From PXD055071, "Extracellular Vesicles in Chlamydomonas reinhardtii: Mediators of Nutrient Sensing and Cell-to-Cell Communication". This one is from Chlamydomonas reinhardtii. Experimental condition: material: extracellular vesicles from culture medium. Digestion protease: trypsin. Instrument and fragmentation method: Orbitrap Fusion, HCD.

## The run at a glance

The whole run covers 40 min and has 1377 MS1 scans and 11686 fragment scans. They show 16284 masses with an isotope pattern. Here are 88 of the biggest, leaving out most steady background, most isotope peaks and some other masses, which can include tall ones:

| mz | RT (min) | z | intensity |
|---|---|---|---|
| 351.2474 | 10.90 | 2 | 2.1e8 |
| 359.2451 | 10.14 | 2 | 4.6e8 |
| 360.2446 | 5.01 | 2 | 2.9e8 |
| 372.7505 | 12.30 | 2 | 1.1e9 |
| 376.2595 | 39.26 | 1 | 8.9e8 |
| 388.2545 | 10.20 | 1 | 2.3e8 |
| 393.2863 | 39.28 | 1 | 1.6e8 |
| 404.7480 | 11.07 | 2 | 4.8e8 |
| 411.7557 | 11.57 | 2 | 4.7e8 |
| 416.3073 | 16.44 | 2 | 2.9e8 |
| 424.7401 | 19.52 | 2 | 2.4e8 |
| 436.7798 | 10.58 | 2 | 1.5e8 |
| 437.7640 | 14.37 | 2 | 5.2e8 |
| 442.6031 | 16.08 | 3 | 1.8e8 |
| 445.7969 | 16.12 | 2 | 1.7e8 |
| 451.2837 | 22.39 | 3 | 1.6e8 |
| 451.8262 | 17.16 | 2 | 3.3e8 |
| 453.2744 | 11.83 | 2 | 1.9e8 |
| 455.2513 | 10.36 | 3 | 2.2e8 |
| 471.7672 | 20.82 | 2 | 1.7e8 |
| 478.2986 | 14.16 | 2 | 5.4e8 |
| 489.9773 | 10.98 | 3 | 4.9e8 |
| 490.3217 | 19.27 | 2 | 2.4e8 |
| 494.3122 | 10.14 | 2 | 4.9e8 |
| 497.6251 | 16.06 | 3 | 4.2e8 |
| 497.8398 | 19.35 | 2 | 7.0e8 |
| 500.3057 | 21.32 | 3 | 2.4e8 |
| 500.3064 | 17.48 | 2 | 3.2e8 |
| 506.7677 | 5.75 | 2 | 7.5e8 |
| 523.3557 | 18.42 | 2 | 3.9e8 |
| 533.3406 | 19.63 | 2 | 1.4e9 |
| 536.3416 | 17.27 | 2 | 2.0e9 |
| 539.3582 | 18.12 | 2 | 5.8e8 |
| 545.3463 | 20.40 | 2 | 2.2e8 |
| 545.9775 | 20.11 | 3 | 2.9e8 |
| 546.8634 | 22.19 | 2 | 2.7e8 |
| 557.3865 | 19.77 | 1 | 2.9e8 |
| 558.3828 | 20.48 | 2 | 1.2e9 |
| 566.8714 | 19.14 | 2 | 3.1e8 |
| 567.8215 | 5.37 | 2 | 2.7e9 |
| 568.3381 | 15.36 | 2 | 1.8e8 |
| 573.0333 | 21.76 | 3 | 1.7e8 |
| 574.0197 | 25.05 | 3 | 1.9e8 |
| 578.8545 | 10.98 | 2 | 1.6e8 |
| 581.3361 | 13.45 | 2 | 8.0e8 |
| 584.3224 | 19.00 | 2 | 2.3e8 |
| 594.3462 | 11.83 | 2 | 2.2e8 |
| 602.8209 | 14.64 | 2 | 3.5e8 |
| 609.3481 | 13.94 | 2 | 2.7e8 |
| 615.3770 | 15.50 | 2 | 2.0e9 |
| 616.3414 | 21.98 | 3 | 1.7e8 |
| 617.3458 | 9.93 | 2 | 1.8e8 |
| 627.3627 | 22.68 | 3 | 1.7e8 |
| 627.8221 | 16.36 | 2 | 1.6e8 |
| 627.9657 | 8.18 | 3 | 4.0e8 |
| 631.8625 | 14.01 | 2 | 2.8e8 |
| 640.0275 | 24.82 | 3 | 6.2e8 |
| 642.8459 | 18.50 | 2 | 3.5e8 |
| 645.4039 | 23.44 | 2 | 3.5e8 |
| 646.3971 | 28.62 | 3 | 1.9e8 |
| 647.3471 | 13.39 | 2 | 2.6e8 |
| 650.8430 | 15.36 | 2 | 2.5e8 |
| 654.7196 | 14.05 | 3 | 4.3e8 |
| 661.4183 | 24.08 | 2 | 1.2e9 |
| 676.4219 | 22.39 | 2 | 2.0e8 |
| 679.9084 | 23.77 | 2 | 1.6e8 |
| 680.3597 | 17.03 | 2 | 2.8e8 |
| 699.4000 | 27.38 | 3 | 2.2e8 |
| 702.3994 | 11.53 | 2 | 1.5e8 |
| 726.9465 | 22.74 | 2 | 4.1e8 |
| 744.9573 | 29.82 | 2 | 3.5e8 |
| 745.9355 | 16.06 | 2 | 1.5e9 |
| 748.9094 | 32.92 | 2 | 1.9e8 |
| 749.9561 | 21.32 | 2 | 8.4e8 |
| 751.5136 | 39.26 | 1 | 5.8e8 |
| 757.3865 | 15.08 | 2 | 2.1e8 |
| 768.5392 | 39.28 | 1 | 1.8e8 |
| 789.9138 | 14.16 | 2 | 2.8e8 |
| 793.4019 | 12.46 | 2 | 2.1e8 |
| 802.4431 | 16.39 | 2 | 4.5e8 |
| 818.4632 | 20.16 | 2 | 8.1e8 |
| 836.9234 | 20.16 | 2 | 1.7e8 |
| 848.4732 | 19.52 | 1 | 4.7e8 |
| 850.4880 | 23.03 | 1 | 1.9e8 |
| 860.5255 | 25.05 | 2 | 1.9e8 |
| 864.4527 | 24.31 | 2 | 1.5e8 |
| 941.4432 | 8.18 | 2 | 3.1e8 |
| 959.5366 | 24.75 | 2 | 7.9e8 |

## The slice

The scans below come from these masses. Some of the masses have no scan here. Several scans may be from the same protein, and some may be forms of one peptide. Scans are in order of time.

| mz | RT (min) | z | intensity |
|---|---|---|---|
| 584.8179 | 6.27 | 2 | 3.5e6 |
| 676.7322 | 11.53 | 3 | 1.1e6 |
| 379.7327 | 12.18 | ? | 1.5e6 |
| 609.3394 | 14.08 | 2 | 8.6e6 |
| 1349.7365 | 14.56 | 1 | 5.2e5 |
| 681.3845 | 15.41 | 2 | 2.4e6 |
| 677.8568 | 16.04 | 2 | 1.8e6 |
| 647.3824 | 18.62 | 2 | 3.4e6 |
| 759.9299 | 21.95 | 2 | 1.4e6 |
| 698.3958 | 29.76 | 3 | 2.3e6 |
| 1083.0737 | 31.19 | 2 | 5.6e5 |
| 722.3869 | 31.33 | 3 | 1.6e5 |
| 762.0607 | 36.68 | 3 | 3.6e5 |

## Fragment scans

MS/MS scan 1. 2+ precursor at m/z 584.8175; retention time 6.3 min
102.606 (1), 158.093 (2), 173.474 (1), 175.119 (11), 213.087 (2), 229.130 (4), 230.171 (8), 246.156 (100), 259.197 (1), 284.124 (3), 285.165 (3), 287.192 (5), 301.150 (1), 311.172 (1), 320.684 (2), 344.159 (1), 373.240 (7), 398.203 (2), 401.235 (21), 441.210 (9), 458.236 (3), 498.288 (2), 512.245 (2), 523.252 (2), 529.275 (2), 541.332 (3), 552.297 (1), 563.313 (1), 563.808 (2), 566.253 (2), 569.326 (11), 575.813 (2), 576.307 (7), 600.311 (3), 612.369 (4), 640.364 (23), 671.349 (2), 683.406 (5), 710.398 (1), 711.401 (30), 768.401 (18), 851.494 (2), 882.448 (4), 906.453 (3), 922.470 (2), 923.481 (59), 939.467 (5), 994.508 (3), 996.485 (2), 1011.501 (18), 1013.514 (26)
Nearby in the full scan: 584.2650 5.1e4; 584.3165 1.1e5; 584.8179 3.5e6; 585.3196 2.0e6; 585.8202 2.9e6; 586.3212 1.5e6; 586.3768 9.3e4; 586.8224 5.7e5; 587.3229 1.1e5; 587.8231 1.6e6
Peptide candidates:
1. (tmt)-GNPAAAPDAR (prob. 99%)
Fragment matches:
102.606 1 ?
158.093 2 y(1)-NH3+
173.474 1 ?
175.119 11 y(1)+
213.087 2 int PD
229.130 4 y(2)-NH3+
230.171 8 whole tag
246.156 100 y(2)+
259.197 1 a(1)+
284.124 3 int APD
285.165 3 ?
287.192 5 b(1)+
301.150 1 ?
311.172 1 int PAAA
320.684 2 ?
344.159 1 y(3)-NH3+
373.240 7 a(2)+
398.203 2 ?
401.235 21 b(2)+
441.210 9 y(4)-NH3+
458.236 3 y(4)+
498.288 2 b(3)+
512.245 2 y(5)-NH3+
523.252 2 int PAAAPD
529.275 2 y(5)+
541.332 3 a(4)+
552.297 1 b(4)-NH3+
563.313 1 ?
563.808 2 ?
566.253 2 ?
569.326 11 b(4)+
575.813 2 p-H2O++
576.307 7 p-NH3++
600.311 3 y(6)+
612.369 4 a(5)+
640.364 23 b(5)+
671.349 2 y(7)+
683.406 5 a(6)+
710.398 1 ?
711.401 30 b(6)+
768.401 18 y(8)+
851.494 2 ?
882.448 4 y(9)+
906.453 3 b(8)-NH3+
922.470 2 ?
923.481 59 b(8)+
939.467 5 ?
994.508 3 ?
996.485 2 ?
1011.501 18 ?
1013.514 26 ?

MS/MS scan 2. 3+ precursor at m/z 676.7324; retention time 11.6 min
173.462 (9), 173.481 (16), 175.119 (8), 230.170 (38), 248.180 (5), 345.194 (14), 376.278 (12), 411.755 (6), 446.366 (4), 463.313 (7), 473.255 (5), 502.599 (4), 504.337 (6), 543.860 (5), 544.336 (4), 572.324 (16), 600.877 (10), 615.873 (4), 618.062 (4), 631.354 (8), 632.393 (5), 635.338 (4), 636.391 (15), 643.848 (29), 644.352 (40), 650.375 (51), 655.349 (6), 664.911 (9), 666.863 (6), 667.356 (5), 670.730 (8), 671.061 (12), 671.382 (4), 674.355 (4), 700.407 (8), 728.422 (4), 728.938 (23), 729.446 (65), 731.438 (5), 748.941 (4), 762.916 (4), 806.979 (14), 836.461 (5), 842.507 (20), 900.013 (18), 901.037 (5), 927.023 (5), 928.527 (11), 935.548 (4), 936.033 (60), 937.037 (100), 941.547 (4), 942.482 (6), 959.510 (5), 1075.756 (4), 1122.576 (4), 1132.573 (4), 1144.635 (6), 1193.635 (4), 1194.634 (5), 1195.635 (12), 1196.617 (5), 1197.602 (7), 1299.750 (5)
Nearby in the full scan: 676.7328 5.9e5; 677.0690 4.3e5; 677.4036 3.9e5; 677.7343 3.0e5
Peptide candidates:
1. (tmt)-DAGVGAGAGGK(tmt)PGAGAK(tmt) (prob. 99%)
Fragment matches:
173.462 9 ?
173.481 16 ?
175.119 8 ?
230.170 38 whole tag
248.180 5 ?
345.194 14 b(1)+
376.278 12 y(1)+
411.755 6 ?
446.366 4 ?
463.313 7 ?
473.255 5 b(3)+
502.599 4 ?
504.337 6 y(3)+
543.860 5 y(7)++
544.336 4 ?
572.324 16 b(4)+
600.877 10 y(9)++
615.873 4 ?
618.062 4 ?
631.354 8 ?
632.393 5 y(5)+
635.338 4 ?
636.391 15 y(10)++
643.848 29 ?
644.352 40 ?
650.375 51 b(11)++
655.349 6 ?
664.911 9 y(11)++
666.863 6 ?
667.356 5 ?
670.730 8 p-H2O+++
671.061 12 p-NH3+++
671.382 4 ?
674.355 4 ?
700.407 8 ?
728.422 4 ?
728.938 23 y(13)++
729.446 65 y(6)+
731.438 5 ?
748.941 4 ?
762.916 4 b(14)++
806.979 14 y(15)++
836.461 5 ?
842.507 20 y(16)++
900.013 18 ?
901.037 5 ?
927.023 5 ?
928.527 11 ?
935.548 4 ?
936.033 60 ?
937.037 100 ?
941.547 4 ?
942.482 6 b(10)+
959.510 5 ?
1075.756 4 ?
1122.576 4 ?
1132.573 4 ?
1144.635 6 ?
1193.635 4 ?
1194.634 5 ?
1195.635 12 ?
1196.617 5 ?
1197.602 7 ?
1299.750 5 b(11)+

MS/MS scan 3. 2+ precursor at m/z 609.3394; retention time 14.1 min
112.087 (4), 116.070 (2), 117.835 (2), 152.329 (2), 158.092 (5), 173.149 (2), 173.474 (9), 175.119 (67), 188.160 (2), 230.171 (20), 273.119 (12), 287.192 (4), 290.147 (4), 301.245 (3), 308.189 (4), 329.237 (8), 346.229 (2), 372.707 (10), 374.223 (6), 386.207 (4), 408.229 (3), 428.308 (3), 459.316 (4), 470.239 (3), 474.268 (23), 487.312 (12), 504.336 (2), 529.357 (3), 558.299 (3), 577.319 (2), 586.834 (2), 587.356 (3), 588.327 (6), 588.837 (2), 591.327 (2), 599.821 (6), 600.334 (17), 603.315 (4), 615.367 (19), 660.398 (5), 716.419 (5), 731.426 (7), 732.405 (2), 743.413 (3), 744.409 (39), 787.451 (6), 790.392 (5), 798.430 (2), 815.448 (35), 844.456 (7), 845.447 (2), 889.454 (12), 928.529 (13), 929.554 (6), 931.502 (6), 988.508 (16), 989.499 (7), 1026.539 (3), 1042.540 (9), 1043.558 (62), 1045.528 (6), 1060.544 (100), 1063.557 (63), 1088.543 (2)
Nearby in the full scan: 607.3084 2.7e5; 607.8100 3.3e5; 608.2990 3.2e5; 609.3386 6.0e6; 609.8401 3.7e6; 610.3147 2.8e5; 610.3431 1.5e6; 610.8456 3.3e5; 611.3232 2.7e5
Peptide candidates:
1. (tmt)-GSLQEAIDR (prob. 99%)
Fragment matches:
112.087 4 imm. R-NH3
116.070 2 ?
117.835 2 ?
152.329 2 ?
158.092 5 y(1)-NH3+
173.149 2 ?
173.474 9 ?
175.119 67 y(1)+
188.160 2 ?
230.171 20 whole tag
273.119 12 y(2)-NH3+
287.192 4 b(1)+
290.147 4 y(2)+
301.245 3 ?
308.189 4 ?
329.237 8 ?
346.229 2 a(2)+
372.707 10 ?
374.223 6 b(2)+
386.207 4 y(3)-NH3+
408.229 3 ?
428.308 3 ?
459.316 4 a(3)+
470.239 3 ?
474.268 23 y(4)+
487.312 12 b(3)+
504.336 2 ?
529.357 3 ?
558.299 3 ?
577.319 2 ?
586.834 2 ?
587.356 3 ?
588.327 6 ?
588.837 2 ?
591.327 2 ?
599.821 6 ?
600.334 17 p-H2O++
603.315 4 y(5)+
615.367 19 b(4)+
660.398 5 ?
716.419 5 a(5)+
731.426 7 ?
732.405 2 ?
743.413 3 ?
744.409 39 b(5)+
787.451 6 a(6)+
790.392 5 ?
798.430 2 ?
815.448 35 b(6)+
844.456 7 y(7)+
845.447 2 ?
889.454 12 ?
928.529 13 b(7)+
929.554 6 ?
931.502 6 ?
988.508 16 ?
989.499 7 ?
1026.539 3 b(8)-NH3+
1042.540 9 ?
1043.558 62 b(8)+
1045.528 6 ?
1060.544 100 ?
1063.557 63 ?
1088.543 2 ?
Probably mixed in: (tmt)-VVTMAPGTGR/2 at m/z 609.35, with b(2)+ at 428.308 | b(3)+ at 529.357 | y(6)+ at 558.299 | b(4)+ at 660.398 | y(8)+ at 790.392 | y(9)+ at 889.454

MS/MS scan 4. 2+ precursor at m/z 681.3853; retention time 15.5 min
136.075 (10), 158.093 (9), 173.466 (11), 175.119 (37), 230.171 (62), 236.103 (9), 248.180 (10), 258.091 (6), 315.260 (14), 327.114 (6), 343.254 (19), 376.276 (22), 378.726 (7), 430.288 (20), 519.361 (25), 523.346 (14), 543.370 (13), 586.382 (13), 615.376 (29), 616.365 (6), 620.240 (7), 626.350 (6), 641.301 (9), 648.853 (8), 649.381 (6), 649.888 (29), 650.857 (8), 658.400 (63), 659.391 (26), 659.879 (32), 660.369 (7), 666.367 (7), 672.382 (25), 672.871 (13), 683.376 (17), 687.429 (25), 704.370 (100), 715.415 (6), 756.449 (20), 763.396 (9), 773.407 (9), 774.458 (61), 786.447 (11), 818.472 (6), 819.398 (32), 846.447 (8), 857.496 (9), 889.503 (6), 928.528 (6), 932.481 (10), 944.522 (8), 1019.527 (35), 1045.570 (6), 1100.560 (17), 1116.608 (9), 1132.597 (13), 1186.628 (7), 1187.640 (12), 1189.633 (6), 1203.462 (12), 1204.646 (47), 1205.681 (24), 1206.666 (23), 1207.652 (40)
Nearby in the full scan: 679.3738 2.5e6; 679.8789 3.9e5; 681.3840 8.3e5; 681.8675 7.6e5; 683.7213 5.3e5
Peptide candidates:
1. (tmt)-LSLN(deam)GAASTAAR (prob. 99%)
Fragment matches:
136.075 10 ?
158.093 9 y(1)-NH3+
173.466 11 ?
175.119 37 y(1)+
230.171 62 whole tag
236.103 9 ?
248.180 10 ?
258.091 6 ?
315.260 14 a(1)+
327.114 6 ?
343.254 19 b(1)+
376.276 22 ?
378.726 7 ?
430.288 20 b(2)+
519.361 25 ?
523.346 14 ?
543.370 13 b(3)+
586.382 13 ?
615.376 29 ?
616.365 6 ?
620.240 7 ?
626.350 6 ?
641.301 9 ?
648.853 8 ?
649.381 6 ?
649.888 29 ?
650.857 8 ?
658.400 63 b(4)+
659.391 26 ?
659.879 32 ?
660.369 7 ?
666.367 7 ?
672.382 25 p-H2O++
672.871 13 p-NH3++
683.376 17 ?
687.429 25 ?
704.370 100 y(8)+
715.415 6 b(5)+
756.449 20 ?
763.396 9 ?
773.407 9 ?
774.458 61 ?
786.447 11 b(6)+
818.472 6 ?
819.398 32 y(9)+
846.447 8 ?
857.496 9 b(7)+
889.503 6 ?
928.528 6 ?
932.481 10 y(10)+
944.522 8 b(8)+
1019.527 35 y(11)+
1045.570 6 b(9)+
1100.560 17 ?
1116.608 9 b(10)+
1132.597 13 ?
1186.628 7 ?
1187.640 12 b(11)+
1189.633 6 ?
1203.462 12 ?
1204.646 47 ?
1205.681 24 ?
1206.666 23 ?
1207.652 40 ?

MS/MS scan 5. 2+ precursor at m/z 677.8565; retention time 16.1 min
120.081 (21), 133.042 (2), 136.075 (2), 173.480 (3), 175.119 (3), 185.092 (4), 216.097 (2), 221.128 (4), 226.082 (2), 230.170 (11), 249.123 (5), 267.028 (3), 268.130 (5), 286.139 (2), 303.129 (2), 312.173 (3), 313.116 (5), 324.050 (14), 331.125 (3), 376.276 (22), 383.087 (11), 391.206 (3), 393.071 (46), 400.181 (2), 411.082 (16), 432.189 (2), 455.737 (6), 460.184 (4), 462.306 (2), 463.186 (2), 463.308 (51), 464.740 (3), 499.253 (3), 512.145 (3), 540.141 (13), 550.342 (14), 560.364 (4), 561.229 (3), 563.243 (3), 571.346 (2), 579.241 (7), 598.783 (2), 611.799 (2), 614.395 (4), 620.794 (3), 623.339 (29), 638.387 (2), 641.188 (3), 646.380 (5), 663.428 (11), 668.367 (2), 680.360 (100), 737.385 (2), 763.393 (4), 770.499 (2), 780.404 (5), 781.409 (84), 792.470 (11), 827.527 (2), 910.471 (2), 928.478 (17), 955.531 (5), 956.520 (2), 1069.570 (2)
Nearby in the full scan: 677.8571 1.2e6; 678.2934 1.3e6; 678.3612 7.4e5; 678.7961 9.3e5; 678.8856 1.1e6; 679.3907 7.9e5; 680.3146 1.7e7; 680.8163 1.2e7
Peptide candidates:
1. (ac)-AATNYELSSK(tmt) (prob. 99%)
Fragment matches:
120.081 21 ?
133.042 2 ?
136.075 2 imm. Y
173.480 3 ?
175.119 3 ?
185.092 4 b(2)+
216.097 2 ?
221.128 4 ?
226.082 2 ?
230.170 11 whole tag
249.123 5 ?
267.028 3 ?
268.130 5 b(3)-H2O+
286.139 2 b(3)+
303.129 2 ?
312.173 3 ?
313.116 5 ?
324.050 14 ?
331.125 3 ?
376.276 22 y(1)+
383.087 11 ?
391.206 3 ?
393.071 46 ?
400.181 2 b(4)+
411.082 16 ?
432.189 2 ?
455.737 6 ?
460.184 4 ?
462.306 2 ?
463.186 2 ?
463.308 51 y(2)+
464.740 3 ?
499.253 3 ?
512.145 3 ?
540.141 13 ?
550.342 14 y(3)+
560.364 4 ?
561.229 3 ?
563.243 3 b(5)+
571.346 2 ?
579.241 7 ?
598.783 2 ?
611.799 2 ?
614.395 4 ?
620.794 3 ?
623.339 29 ?
638.387 2 ?
641.188 3 ?
646.380 5 ?
663.428 11 y(4)+
668.367 2 ?
680.360 100 ?
737.385 2 ?
763.393 4 ?
770.499 2 ?
780.404 5 ?
781.409 84 ?
792.470 11 y(5)+
827.527 2 ?
910.471 2 ?
928.478 17 ?
955.531 5 y(6)+
956.520 2 ?
1069.570 2 y(7)+

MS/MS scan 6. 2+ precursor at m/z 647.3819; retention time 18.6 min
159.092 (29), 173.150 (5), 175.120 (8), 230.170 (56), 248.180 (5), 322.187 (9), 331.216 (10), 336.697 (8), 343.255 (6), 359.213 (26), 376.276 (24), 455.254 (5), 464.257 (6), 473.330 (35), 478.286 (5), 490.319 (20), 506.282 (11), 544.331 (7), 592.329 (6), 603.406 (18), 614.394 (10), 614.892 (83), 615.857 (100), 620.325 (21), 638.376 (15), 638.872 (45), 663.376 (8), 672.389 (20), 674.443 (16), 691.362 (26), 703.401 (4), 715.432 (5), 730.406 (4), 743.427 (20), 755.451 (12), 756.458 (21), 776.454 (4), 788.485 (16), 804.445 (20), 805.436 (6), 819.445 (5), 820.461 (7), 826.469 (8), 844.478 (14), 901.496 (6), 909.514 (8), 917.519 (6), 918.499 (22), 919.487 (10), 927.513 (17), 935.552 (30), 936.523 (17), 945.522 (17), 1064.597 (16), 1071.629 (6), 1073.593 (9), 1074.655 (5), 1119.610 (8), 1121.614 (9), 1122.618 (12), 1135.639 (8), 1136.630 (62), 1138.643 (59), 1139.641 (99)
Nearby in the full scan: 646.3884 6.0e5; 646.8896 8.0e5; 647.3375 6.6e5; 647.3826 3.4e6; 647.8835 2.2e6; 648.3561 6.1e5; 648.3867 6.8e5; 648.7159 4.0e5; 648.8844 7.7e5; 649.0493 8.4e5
Peptide candidates:
1. (tmt)-EFNALNK(tmt) (prob. 99%)
Fragment matches:
159.092 29 ?
173.150 5 ?
175.120 8 ?
230.170 56 whole tag
248.180 5 ?
322.187 9 ?
331.216 10 a(1)+
336.697 8 ?
343.255 6 ?
359.213 26 b(1)+
376.276 24 y(1)+
455.254 5 ?
464.257 6 ?
473.330 35 ?
478.286 5 a(2)+
490.319 20 y(2)+
506.282 11 b(2)+
544.331 7 ?
592.329 6 a(3)+
603.406 18 y(3)+
614.394 10 ?
614.892 83 ?
615.857 100 ?
620.325 21 b(3)+
638.376 15 p-H2O++
638.872 45 p-NH3++
663.376 8 ?
672.389 20 ?
674.443 16 y(4)+
691.362 26 b(4)+
703.401 4 ?
715.432 5 ?
730.406 4 ?
743.427 20 ?
755.451 12 ?
756.458 21 ?
776.454 4 a(5)+
788.485 16 y(5)+
804.445 20 b(5)+
805.436 6 ?
819.445 5 ?
820.461 7 ?
826.469 8 ?
844.478 14 ?
901.496 6 ?
909.514 8 ?
917.519 6 ?
918.499 22 ?
919.487 10 ?
927.513 17 ?
935.552 30 y(6)+
936.523 17 ?
945.522 17 ?
1064.597 16 ?
1071.629 6 ?
1073.593 9 ?
1074.655 5 ?
1119.610 8 ?
1121.614 9 ?
1122.618 12 ?
1135.639 8 ?
1136.630 62 ?
1138.643 59 ?
1139.641 99 ?

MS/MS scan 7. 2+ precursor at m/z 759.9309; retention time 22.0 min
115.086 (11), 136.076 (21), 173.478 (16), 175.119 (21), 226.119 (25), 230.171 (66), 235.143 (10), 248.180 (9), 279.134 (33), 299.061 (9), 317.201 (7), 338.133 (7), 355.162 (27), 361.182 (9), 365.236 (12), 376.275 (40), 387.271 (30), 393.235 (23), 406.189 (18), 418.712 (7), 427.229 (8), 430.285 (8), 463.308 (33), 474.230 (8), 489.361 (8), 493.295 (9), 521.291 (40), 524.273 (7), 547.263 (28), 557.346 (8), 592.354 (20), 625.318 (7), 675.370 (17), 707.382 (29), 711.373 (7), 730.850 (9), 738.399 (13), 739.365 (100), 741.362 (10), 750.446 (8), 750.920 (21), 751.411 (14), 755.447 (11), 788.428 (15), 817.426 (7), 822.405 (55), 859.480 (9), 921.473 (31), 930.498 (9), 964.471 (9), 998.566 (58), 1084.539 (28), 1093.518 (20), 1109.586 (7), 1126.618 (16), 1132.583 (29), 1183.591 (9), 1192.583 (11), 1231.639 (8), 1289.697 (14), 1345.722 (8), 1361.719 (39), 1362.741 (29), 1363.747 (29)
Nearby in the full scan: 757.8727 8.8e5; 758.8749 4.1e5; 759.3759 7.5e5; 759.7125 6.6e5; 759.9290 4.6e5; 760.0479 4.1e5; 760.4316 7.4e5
Peptide candidates:
1. (tmt)-YQPLGATGDVLR (prob. 80%)
Fragment matches:
115.086 11 ?
136.076 21 imm. Y
173.478 16 ?
175.119 21 y(1)+
226.119 25 ?
230.171 66 whole tag
235.143 10 ?
248.180 9 ?
279.134 33 ?
299.061 9 ?
317.201 7 ?
338.133 7 ?
355.162 27 ?
361.182 9 ?
365.236 12 a(1)+
376.275 40 ?
387.271 30 y(3)+
393.235 23 b(1)+
406.189 18 ?
418.712 7 ?
427.229 8 ?
430.285 8 ?
463.308 33 ?
474.230 8 ?
489.361 8 ?
493.295 9 a(2)+
521.291 40 b(2)+
524.273 7 ?
547.263 28 ?
557.346 8 ?
592.354 20 ?
625.318 7 ?
675.370 17 ?
707.382 29 ?
711.373 7 ?
730.850 9 ?
738.399 13 ?
739.365 100 ?
741.362 10 ?
750.446 8 ?
750.920 21 p-H2O++
751.411 14 p-NH3++
755.447 11 ?
788.428 15 y(8)+
817.426 7 ?
822.405 55 ?
859.480 9 b(6)+
921.473 31 ?
930.498 9 ?
964.471 9 ?
998.566 58 y(10)+
1084.539 28 ?
1093.518 20 ?
1109.586 7 y(11)-NH3+
1126.618 16 y(11)+
1132.583 29 b(9)+
1183.591 9 ?
1192.583 11 ?
1231.639 8 b(10)+
1289.697 14 ?
1345.722 8 ?
1361.719 39 ?
1362.741 29 ?
1363.747 29 ?

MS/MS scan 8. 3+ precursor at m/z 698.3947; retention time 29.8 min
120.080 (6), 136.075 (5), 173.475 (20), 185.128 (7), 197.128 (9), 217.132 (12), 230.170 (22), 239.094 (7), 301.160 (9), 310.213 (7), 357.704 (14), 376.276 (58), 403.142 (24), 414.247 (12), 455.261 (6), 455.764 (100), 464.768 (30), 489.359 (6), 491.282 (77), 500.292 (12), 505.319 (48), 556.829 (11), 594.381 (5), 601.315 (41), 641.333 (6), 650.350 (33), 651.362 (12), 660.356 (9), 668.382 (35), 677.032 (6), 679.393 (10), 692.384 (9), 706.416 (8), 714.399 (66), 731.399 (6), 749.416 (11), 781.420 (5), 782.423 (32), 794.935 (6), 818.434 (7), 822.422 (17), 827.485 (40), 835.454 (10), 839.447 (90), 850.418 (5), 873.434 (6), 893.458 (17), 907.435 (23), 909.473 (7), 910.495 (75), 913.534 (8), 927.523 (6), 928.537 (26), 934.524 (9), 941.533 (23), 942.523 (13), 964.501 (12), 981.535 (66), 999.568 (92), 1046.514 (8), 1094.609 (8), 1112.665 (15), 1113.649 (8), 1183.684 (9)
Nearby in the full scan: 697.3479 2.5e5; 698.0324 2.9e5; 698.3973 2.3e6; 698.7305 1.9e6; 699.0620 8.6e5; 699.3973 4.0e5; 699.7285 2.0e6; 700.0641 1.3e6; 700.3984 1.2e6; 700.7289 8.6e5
Peptide candidates:
1. (tmt)-NQELLTAIAAGNYEK(tmt) (prob. 99%)
Fragment matches:
120.080 6 ?
136.075 5 imm. Y
173.475 20 ?
185.128 7 int AI
197.128 9 ?
217.132 12 ?
230.170 22 whole tag
239.094 7 ?
301.160 9 ?
310.213 7 ?
357.704 14 ?
376.276 58 y(1)+
403.142 24 ?
414.247 12 ?
455.261 6 ?
455.764 100 ?
464.768 30 ?
489.359 6 ?
491.282 77 ?
500.292 12 ?
505.319 48 y(2)+
556.829 11 ?
594.381 5 ?
601.315 41 b(3)+
641.333 6 ?
650.350 33 ?
651.362 12 y(3)-NH3+
660.356 9 ?
668.382 35 y(3)+
677.032 6 ?
679.393 10 ?
692.384 9 p-H2O+++
706.416 8 ?
714.399 66 b(4)+
731.399 6 ?
749.416 11 ?
781.420 5 ?
782.423 32 y(4)+
794.935 6 ?
818.434 7 ?
822.422 17 y(5)-NH3+
827.485 40 b(5)+
835.454 10 ?
839.447 90 y(5)+
850.418 5 ?
873.434 6 ?
893.458 17 y(6)-NH3+
907.435 23 ?
909.473 7 ?
910.495 75 y(6)+
913.534 8 ?
927.523 6 ?
928.537 26 b(6)+
934.524 9 ?
941.533 23 ?
942.523 13 ?
964.501 12 y(7)-NH3+
981.535 66 y(7)+
999.568 92 b(7)+
1046.514 8 ?
1094.609 8 y(8)+
1112.665 15 b(8)+
1113.649 8 ?
1183.684 9 b(9)+

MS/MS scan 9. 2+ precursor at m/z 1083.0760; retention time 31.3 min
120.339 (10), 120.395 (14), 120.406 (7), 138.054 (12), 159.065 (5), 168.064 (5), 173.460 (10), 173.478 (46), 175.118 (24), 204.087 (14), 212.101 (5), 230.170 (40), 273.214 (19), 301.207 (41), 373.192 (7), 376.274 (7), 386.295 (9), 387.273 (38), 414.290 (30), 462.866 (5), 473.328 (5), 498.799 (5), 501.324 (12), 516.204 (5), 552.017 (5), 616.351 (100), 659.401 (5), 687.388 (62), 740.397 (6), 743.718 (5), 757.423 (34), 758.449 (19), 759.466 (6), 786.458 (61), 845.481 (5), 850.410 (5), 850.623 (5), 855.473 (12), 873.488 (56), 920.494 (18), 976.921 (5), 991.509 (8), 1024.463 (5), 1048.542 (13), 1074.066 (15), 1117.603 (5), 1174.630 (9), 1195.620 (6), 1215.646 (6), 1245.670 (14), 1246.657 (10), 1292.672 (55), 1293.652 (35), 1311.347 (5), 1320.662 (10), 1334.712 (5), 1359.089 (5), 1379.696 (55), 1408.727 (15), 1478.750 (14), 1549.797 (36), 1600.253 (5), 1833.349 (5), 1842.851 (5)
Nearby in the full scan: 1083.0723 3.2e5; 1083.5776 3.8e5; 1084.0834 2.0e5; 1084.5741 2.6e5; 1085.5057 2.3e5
Peptide candidates:
1. (tmt)-AISDAVSPFGAYPSADVLR (prob. 99%)
Fragment matches:
120.339 10 ?
120.395 14 ?
120.406 7 ?
138.054 12 ?
159.065 5 ?
168.064 5 ?
173.460 10 ?
173.478 46 ?
175.118 24 y(1)+
204.087 14 ?
212.101 5 ?
230.170 40 whole tag
273.214 19 a(1)+
301.207 41 b(1)+
373.192 7 ?
376.274 7 ?
386.295 9 a(2)+
387.273 38 y(3)+
414.290 30 b(2)+
462.866 5 ?
473.328 5 a(3)+
498.799 5 ?
501.324 12 b(3)+
516.204 5 ?
552.017 5 ?
616.351 100 b(4)+
659.401 5 ?
687.388 62 b(5)+
740.397 6 y(7)-NH3+
743.718 5 ?
757.423 34 y(7)+
758.449 19 ?
759.466 6 ?
786.458 61 b(6)+
845.481 5 ?
850.410 5 ?
850.623 5 ?
855.473 12 b(7)-H2O+
873.488 56 b(7)+
920.494 18 y(8)+
976.921 5 ?
991.509 8 y(9)+
1024.463 5 ?
1048.542 13 y(10)+
1074.066 15 p-H2O++
1117.603 5 b(9)+
1174.630 9 b(10)+
1195.620 6 y(11)+
1215.646 6 ?
1245.670 14 b(11)+
1246.657 10 ?
1292.672 55 y(12)+
1293.652 35 ?
1311.347 5 ?
1320.662 10 ?
1334.712 5 ?
1359.089 5 ?
1379.696 55 y(13)+
1408.727 15 b(12)+
1478.750 14 y(14)+
1549.797 36 y(15)+
1600.253 5 ?
1833.349 5 ?
1842.851 5 ?

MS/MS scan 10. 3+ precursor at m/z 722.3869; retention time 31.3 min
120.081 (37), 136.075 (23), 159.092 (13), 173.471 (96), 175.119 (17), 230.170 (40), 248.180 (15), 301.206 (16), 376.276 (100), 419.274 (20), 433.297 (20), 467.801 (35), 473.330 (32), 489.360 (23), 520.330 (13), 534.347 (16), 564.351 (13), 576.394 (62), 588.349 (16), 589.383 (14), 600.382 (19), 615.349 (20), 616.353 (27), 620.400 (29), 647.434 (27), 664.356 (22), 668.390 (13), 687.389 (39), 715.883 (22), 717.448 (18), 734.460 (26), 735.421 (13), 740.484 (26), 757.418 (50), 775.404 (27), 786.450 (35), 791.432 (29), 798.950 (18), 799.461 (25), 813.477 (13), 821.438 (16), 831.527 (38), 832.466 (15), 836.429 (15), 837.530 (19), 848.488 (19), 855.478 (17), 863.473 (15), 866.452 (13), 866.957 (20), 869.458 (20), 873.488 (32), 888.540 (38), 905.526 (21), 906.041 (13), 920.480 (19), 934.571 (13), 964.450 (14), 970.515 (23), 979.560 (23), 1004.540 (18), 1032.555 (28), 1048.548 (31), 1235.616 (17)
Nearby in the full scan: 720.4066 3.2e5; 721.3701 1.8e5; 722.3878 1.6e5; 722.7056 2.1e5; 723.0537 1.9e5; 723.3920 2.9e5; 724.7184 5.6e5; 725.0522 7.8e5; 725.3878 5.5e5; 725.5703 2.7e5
The same neutral mass as scan 9, in a different charge state and at about the same time. Recurring here: that scan's b(4)+, b(5)+, b(6)+, b(7)+, y(1)+, y(7)+, y(8)+ and y(10)+.
Peptide candidates:
1. (tmt)-AISDAVSPFGAYPSADVLR (prob. 99%)
Fragment matches:
120.081 37 imm. F
136.075 23 imm. Y
159.092 13 ?
173.471 96 ?
175.119 17 y(1)+
230.170 40 whole tag
248.180 15 ?
301.206 16 b(1)+
376.276 100 ?
419.274 20 ?
433.297 20 ?
467.801 35 ?
473.330 32 a(3)+
489.360 23 ?
520.330 13 ?
534.347 16 ?
564.351 13 ?
576.394 62 ?
588.349 16 ?
589.383 14 ?
600.382 19 ?
615.349 20 ?
616.353 27 b(4)+
620.400 29 ?
647.434 27 ?
664.356 22 ?
668.390 13 ?
687.389 39 b(5)+
715.883 22 ?
717.448 18 ?
734.460 26 ?
735.421 13 ?
740.484 26 ?
757.418 50 y(7)+
775.404 27 y(15)++
786.450 35 b(6)+
791.432 29 ?
798.950 18 ?
799.461 25 ?
813.477 13 ?
821.438 16 ?
831.527 38 ?
832.466 15 ?
836.429 15 ?
837.530 19 ?
848.488 19 ?
855.478 17 b(7)-H2O+
863.473 15 ?
866.452 13 ?
866.957 20 ?
869.458 20 ?
873.488 32 b(7)+
888.540 38 ?
905.526 21 ?
906.041 13 ?
920.480 19 y(8)+
934.571 13 ?
964.450 14 ?
970.515 23 ?
979.560 23 ?
1004.540 18 ?
1032.555 28 ?
1048.548 31 y(10)+
1235.616 17 ?

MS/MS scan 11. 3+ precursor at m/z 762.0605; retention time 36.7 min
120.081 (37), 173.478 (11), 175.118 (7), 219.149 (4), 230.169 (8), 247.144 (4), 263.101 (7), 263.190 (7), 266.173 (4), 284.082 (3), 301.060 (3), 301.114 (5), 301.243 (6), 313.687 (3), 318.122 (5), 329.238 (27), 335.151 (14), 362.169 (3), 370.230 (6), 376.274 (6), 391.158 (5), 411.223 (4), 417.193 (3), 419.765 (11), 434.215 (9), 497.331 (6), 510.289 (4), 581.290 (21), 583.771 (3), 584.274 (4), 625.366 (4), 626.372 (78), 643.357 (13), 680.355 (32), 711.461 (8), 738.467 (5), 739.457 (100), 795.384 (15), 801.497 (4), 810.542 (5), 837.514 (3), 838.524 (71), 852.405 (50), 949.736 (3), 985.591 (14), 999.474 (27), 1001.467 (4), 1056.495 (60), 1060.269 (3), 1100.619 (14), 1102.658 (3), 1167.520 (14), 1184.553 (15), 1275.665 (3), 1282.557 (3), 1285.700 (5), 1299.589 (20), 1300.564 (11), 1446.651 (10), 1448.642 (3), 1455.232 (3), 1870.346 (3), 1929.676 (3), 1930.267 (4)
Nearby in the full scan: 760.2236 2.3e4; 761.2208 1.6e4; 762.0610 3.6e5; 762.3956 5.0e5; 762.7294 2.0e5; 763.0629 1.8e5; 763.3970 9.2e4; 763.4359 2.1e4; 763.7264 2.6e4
Peptide candidates:
1. (tmt)-VPAEIVFDQGFGDVFVC(cam)R (prob. 99%)
Fragment matches:
120.081 37 imm. F
173.478 11 ?
175.118 7 y(1)+
219.149 4 int VF-CO
230.169 8 whole tag
247.144 4 int VF
263.101 7 int FD
263.190 7 ?
266.173 4 ?
284.082 3 ?
301.060 3 ?
301.114 5 int DQG
301.243 6 a(1)+
313.687 3 ?
318.122 5 y(2)-NH3+
329.238 27 b(1)+
335.151 14 y(2)+
362.169 3 int VFD
370.230 6 ?
376.274 6 ?
391.158 5 ?
411.223 4 int PAEI
417.193 3 y(3)-NH3+
419.765 11 ?
434.215 9 y(3)+
497.331 6 b(3)+
510.289 4 int PAEIV
581.290 21 y(4)+
583.771 3 y(10)-H2O++
584.274 4 y(10)-H2O++ M+1
625.366 4 ?
626.372 78 b(4)+
643.357 13 ?
680.355 32 y(5)+
711.461 8 a(5)+
738.467 5 ?
739.457 100 b(5)+
795.384 15 y(6)+
801.497 4 ?
810.542 5 ?
837.514 3 ?
838.524 71 b(6)+
852.405 50 y(7)+
949.736 3 ?
985.591 14 b(7)+
999.474 27 y(8)+
1001.467 4 ?
1056.495 60 y(9)+
1060.269 3 ?
1100.619 14 b(8)+
1102.658 3 ?
1167.520 14 y(10)-NH3+
1184.553 15 y(10)+
1275.665 3 ?
1282.557 3 y(11)-NH3+
1285.700 5 b(10)+
1299.589 20 y(11)+
1300.564 11 ?
1446.651 10 y(12)+
1448.642 3 ?
1455.232 3 ?
1870.346 3 ?
1929.676 3 ?
1930.267 4 ?

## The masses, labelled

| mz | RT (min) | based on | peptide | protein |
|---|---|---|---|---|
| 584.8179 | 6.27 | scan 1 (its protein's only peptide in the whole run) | (tmt)-GNPAAAPDAR | Uncharacterized protein (A0A2K3CQJ3) (rests on one peptide) |
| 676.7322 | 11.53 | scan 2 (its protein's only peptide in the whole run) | (tmt)-DAGVGAGAGGK(tmt)PGAGAK(tmt) | Uncharacterized protein (A0A2K3DI61) (rests on one peptide) |
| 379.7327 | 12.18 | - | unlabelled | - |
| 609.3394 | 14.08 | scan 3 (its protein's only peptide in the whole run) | (tmt)-GSLQEAIDR | Protein kinase domain-containing protein (A0A2K3DDD0) (rests on one peptide) |
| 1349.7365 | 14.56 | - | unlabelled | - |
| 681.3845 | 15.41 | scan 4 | (tmt)-LSLN(deam)GAASTAAR | 1-phosphatidylinositol 4-kinase (A0A2K3DS70) |
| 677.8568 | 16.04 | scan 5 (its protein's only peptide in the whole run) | (ac)-AATNYELSSK(tmt) | Eukaryotic translation initiation factor 3 subunit E (A8JGK5) (rests on one peptide) |
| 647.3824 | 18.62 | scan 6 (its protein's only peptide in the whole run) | (tmt)-EFNALNK(tmt) | serine--tRNA ligase (A8IRT6) (rests on one peptide) |
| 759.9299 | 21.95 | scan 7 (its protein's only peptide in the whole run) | (tmt)-YQPLGATGDVLR (uncertain) | NAD-dependent epimerase/dehydratase domain-containing protein (A8J944), if the peptide is right (rests on one peptide) |
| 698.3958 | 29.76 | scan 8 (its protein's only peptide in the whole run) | (tmt)-NQELLTAIAAGNYEK(tmt) | Calcium/calmodulin-dependent protein kinase II association-domain domain-containing protein (A0A2K3DJN8) (rests on one peptide) |
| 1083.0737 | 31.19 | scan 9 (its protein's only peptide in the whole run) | (tmt)-AISDAVSPFGAYPSADVLR | Uncharacterized protein (A0A2K3CPB5) (rests on one peptide) |
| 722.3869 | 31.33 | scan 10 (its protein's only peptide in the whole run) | (tmt)-AISDAVSPFGAYPSADVLR | Uncharacterized protein (A0A2K3CPB5) (rests on one peptide) |
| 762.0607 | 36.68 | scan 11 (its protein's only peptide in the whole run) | (tmt)-VPAEIVFDQGFGDVFVC(cam)R | Cah6 (rests on one peptide) |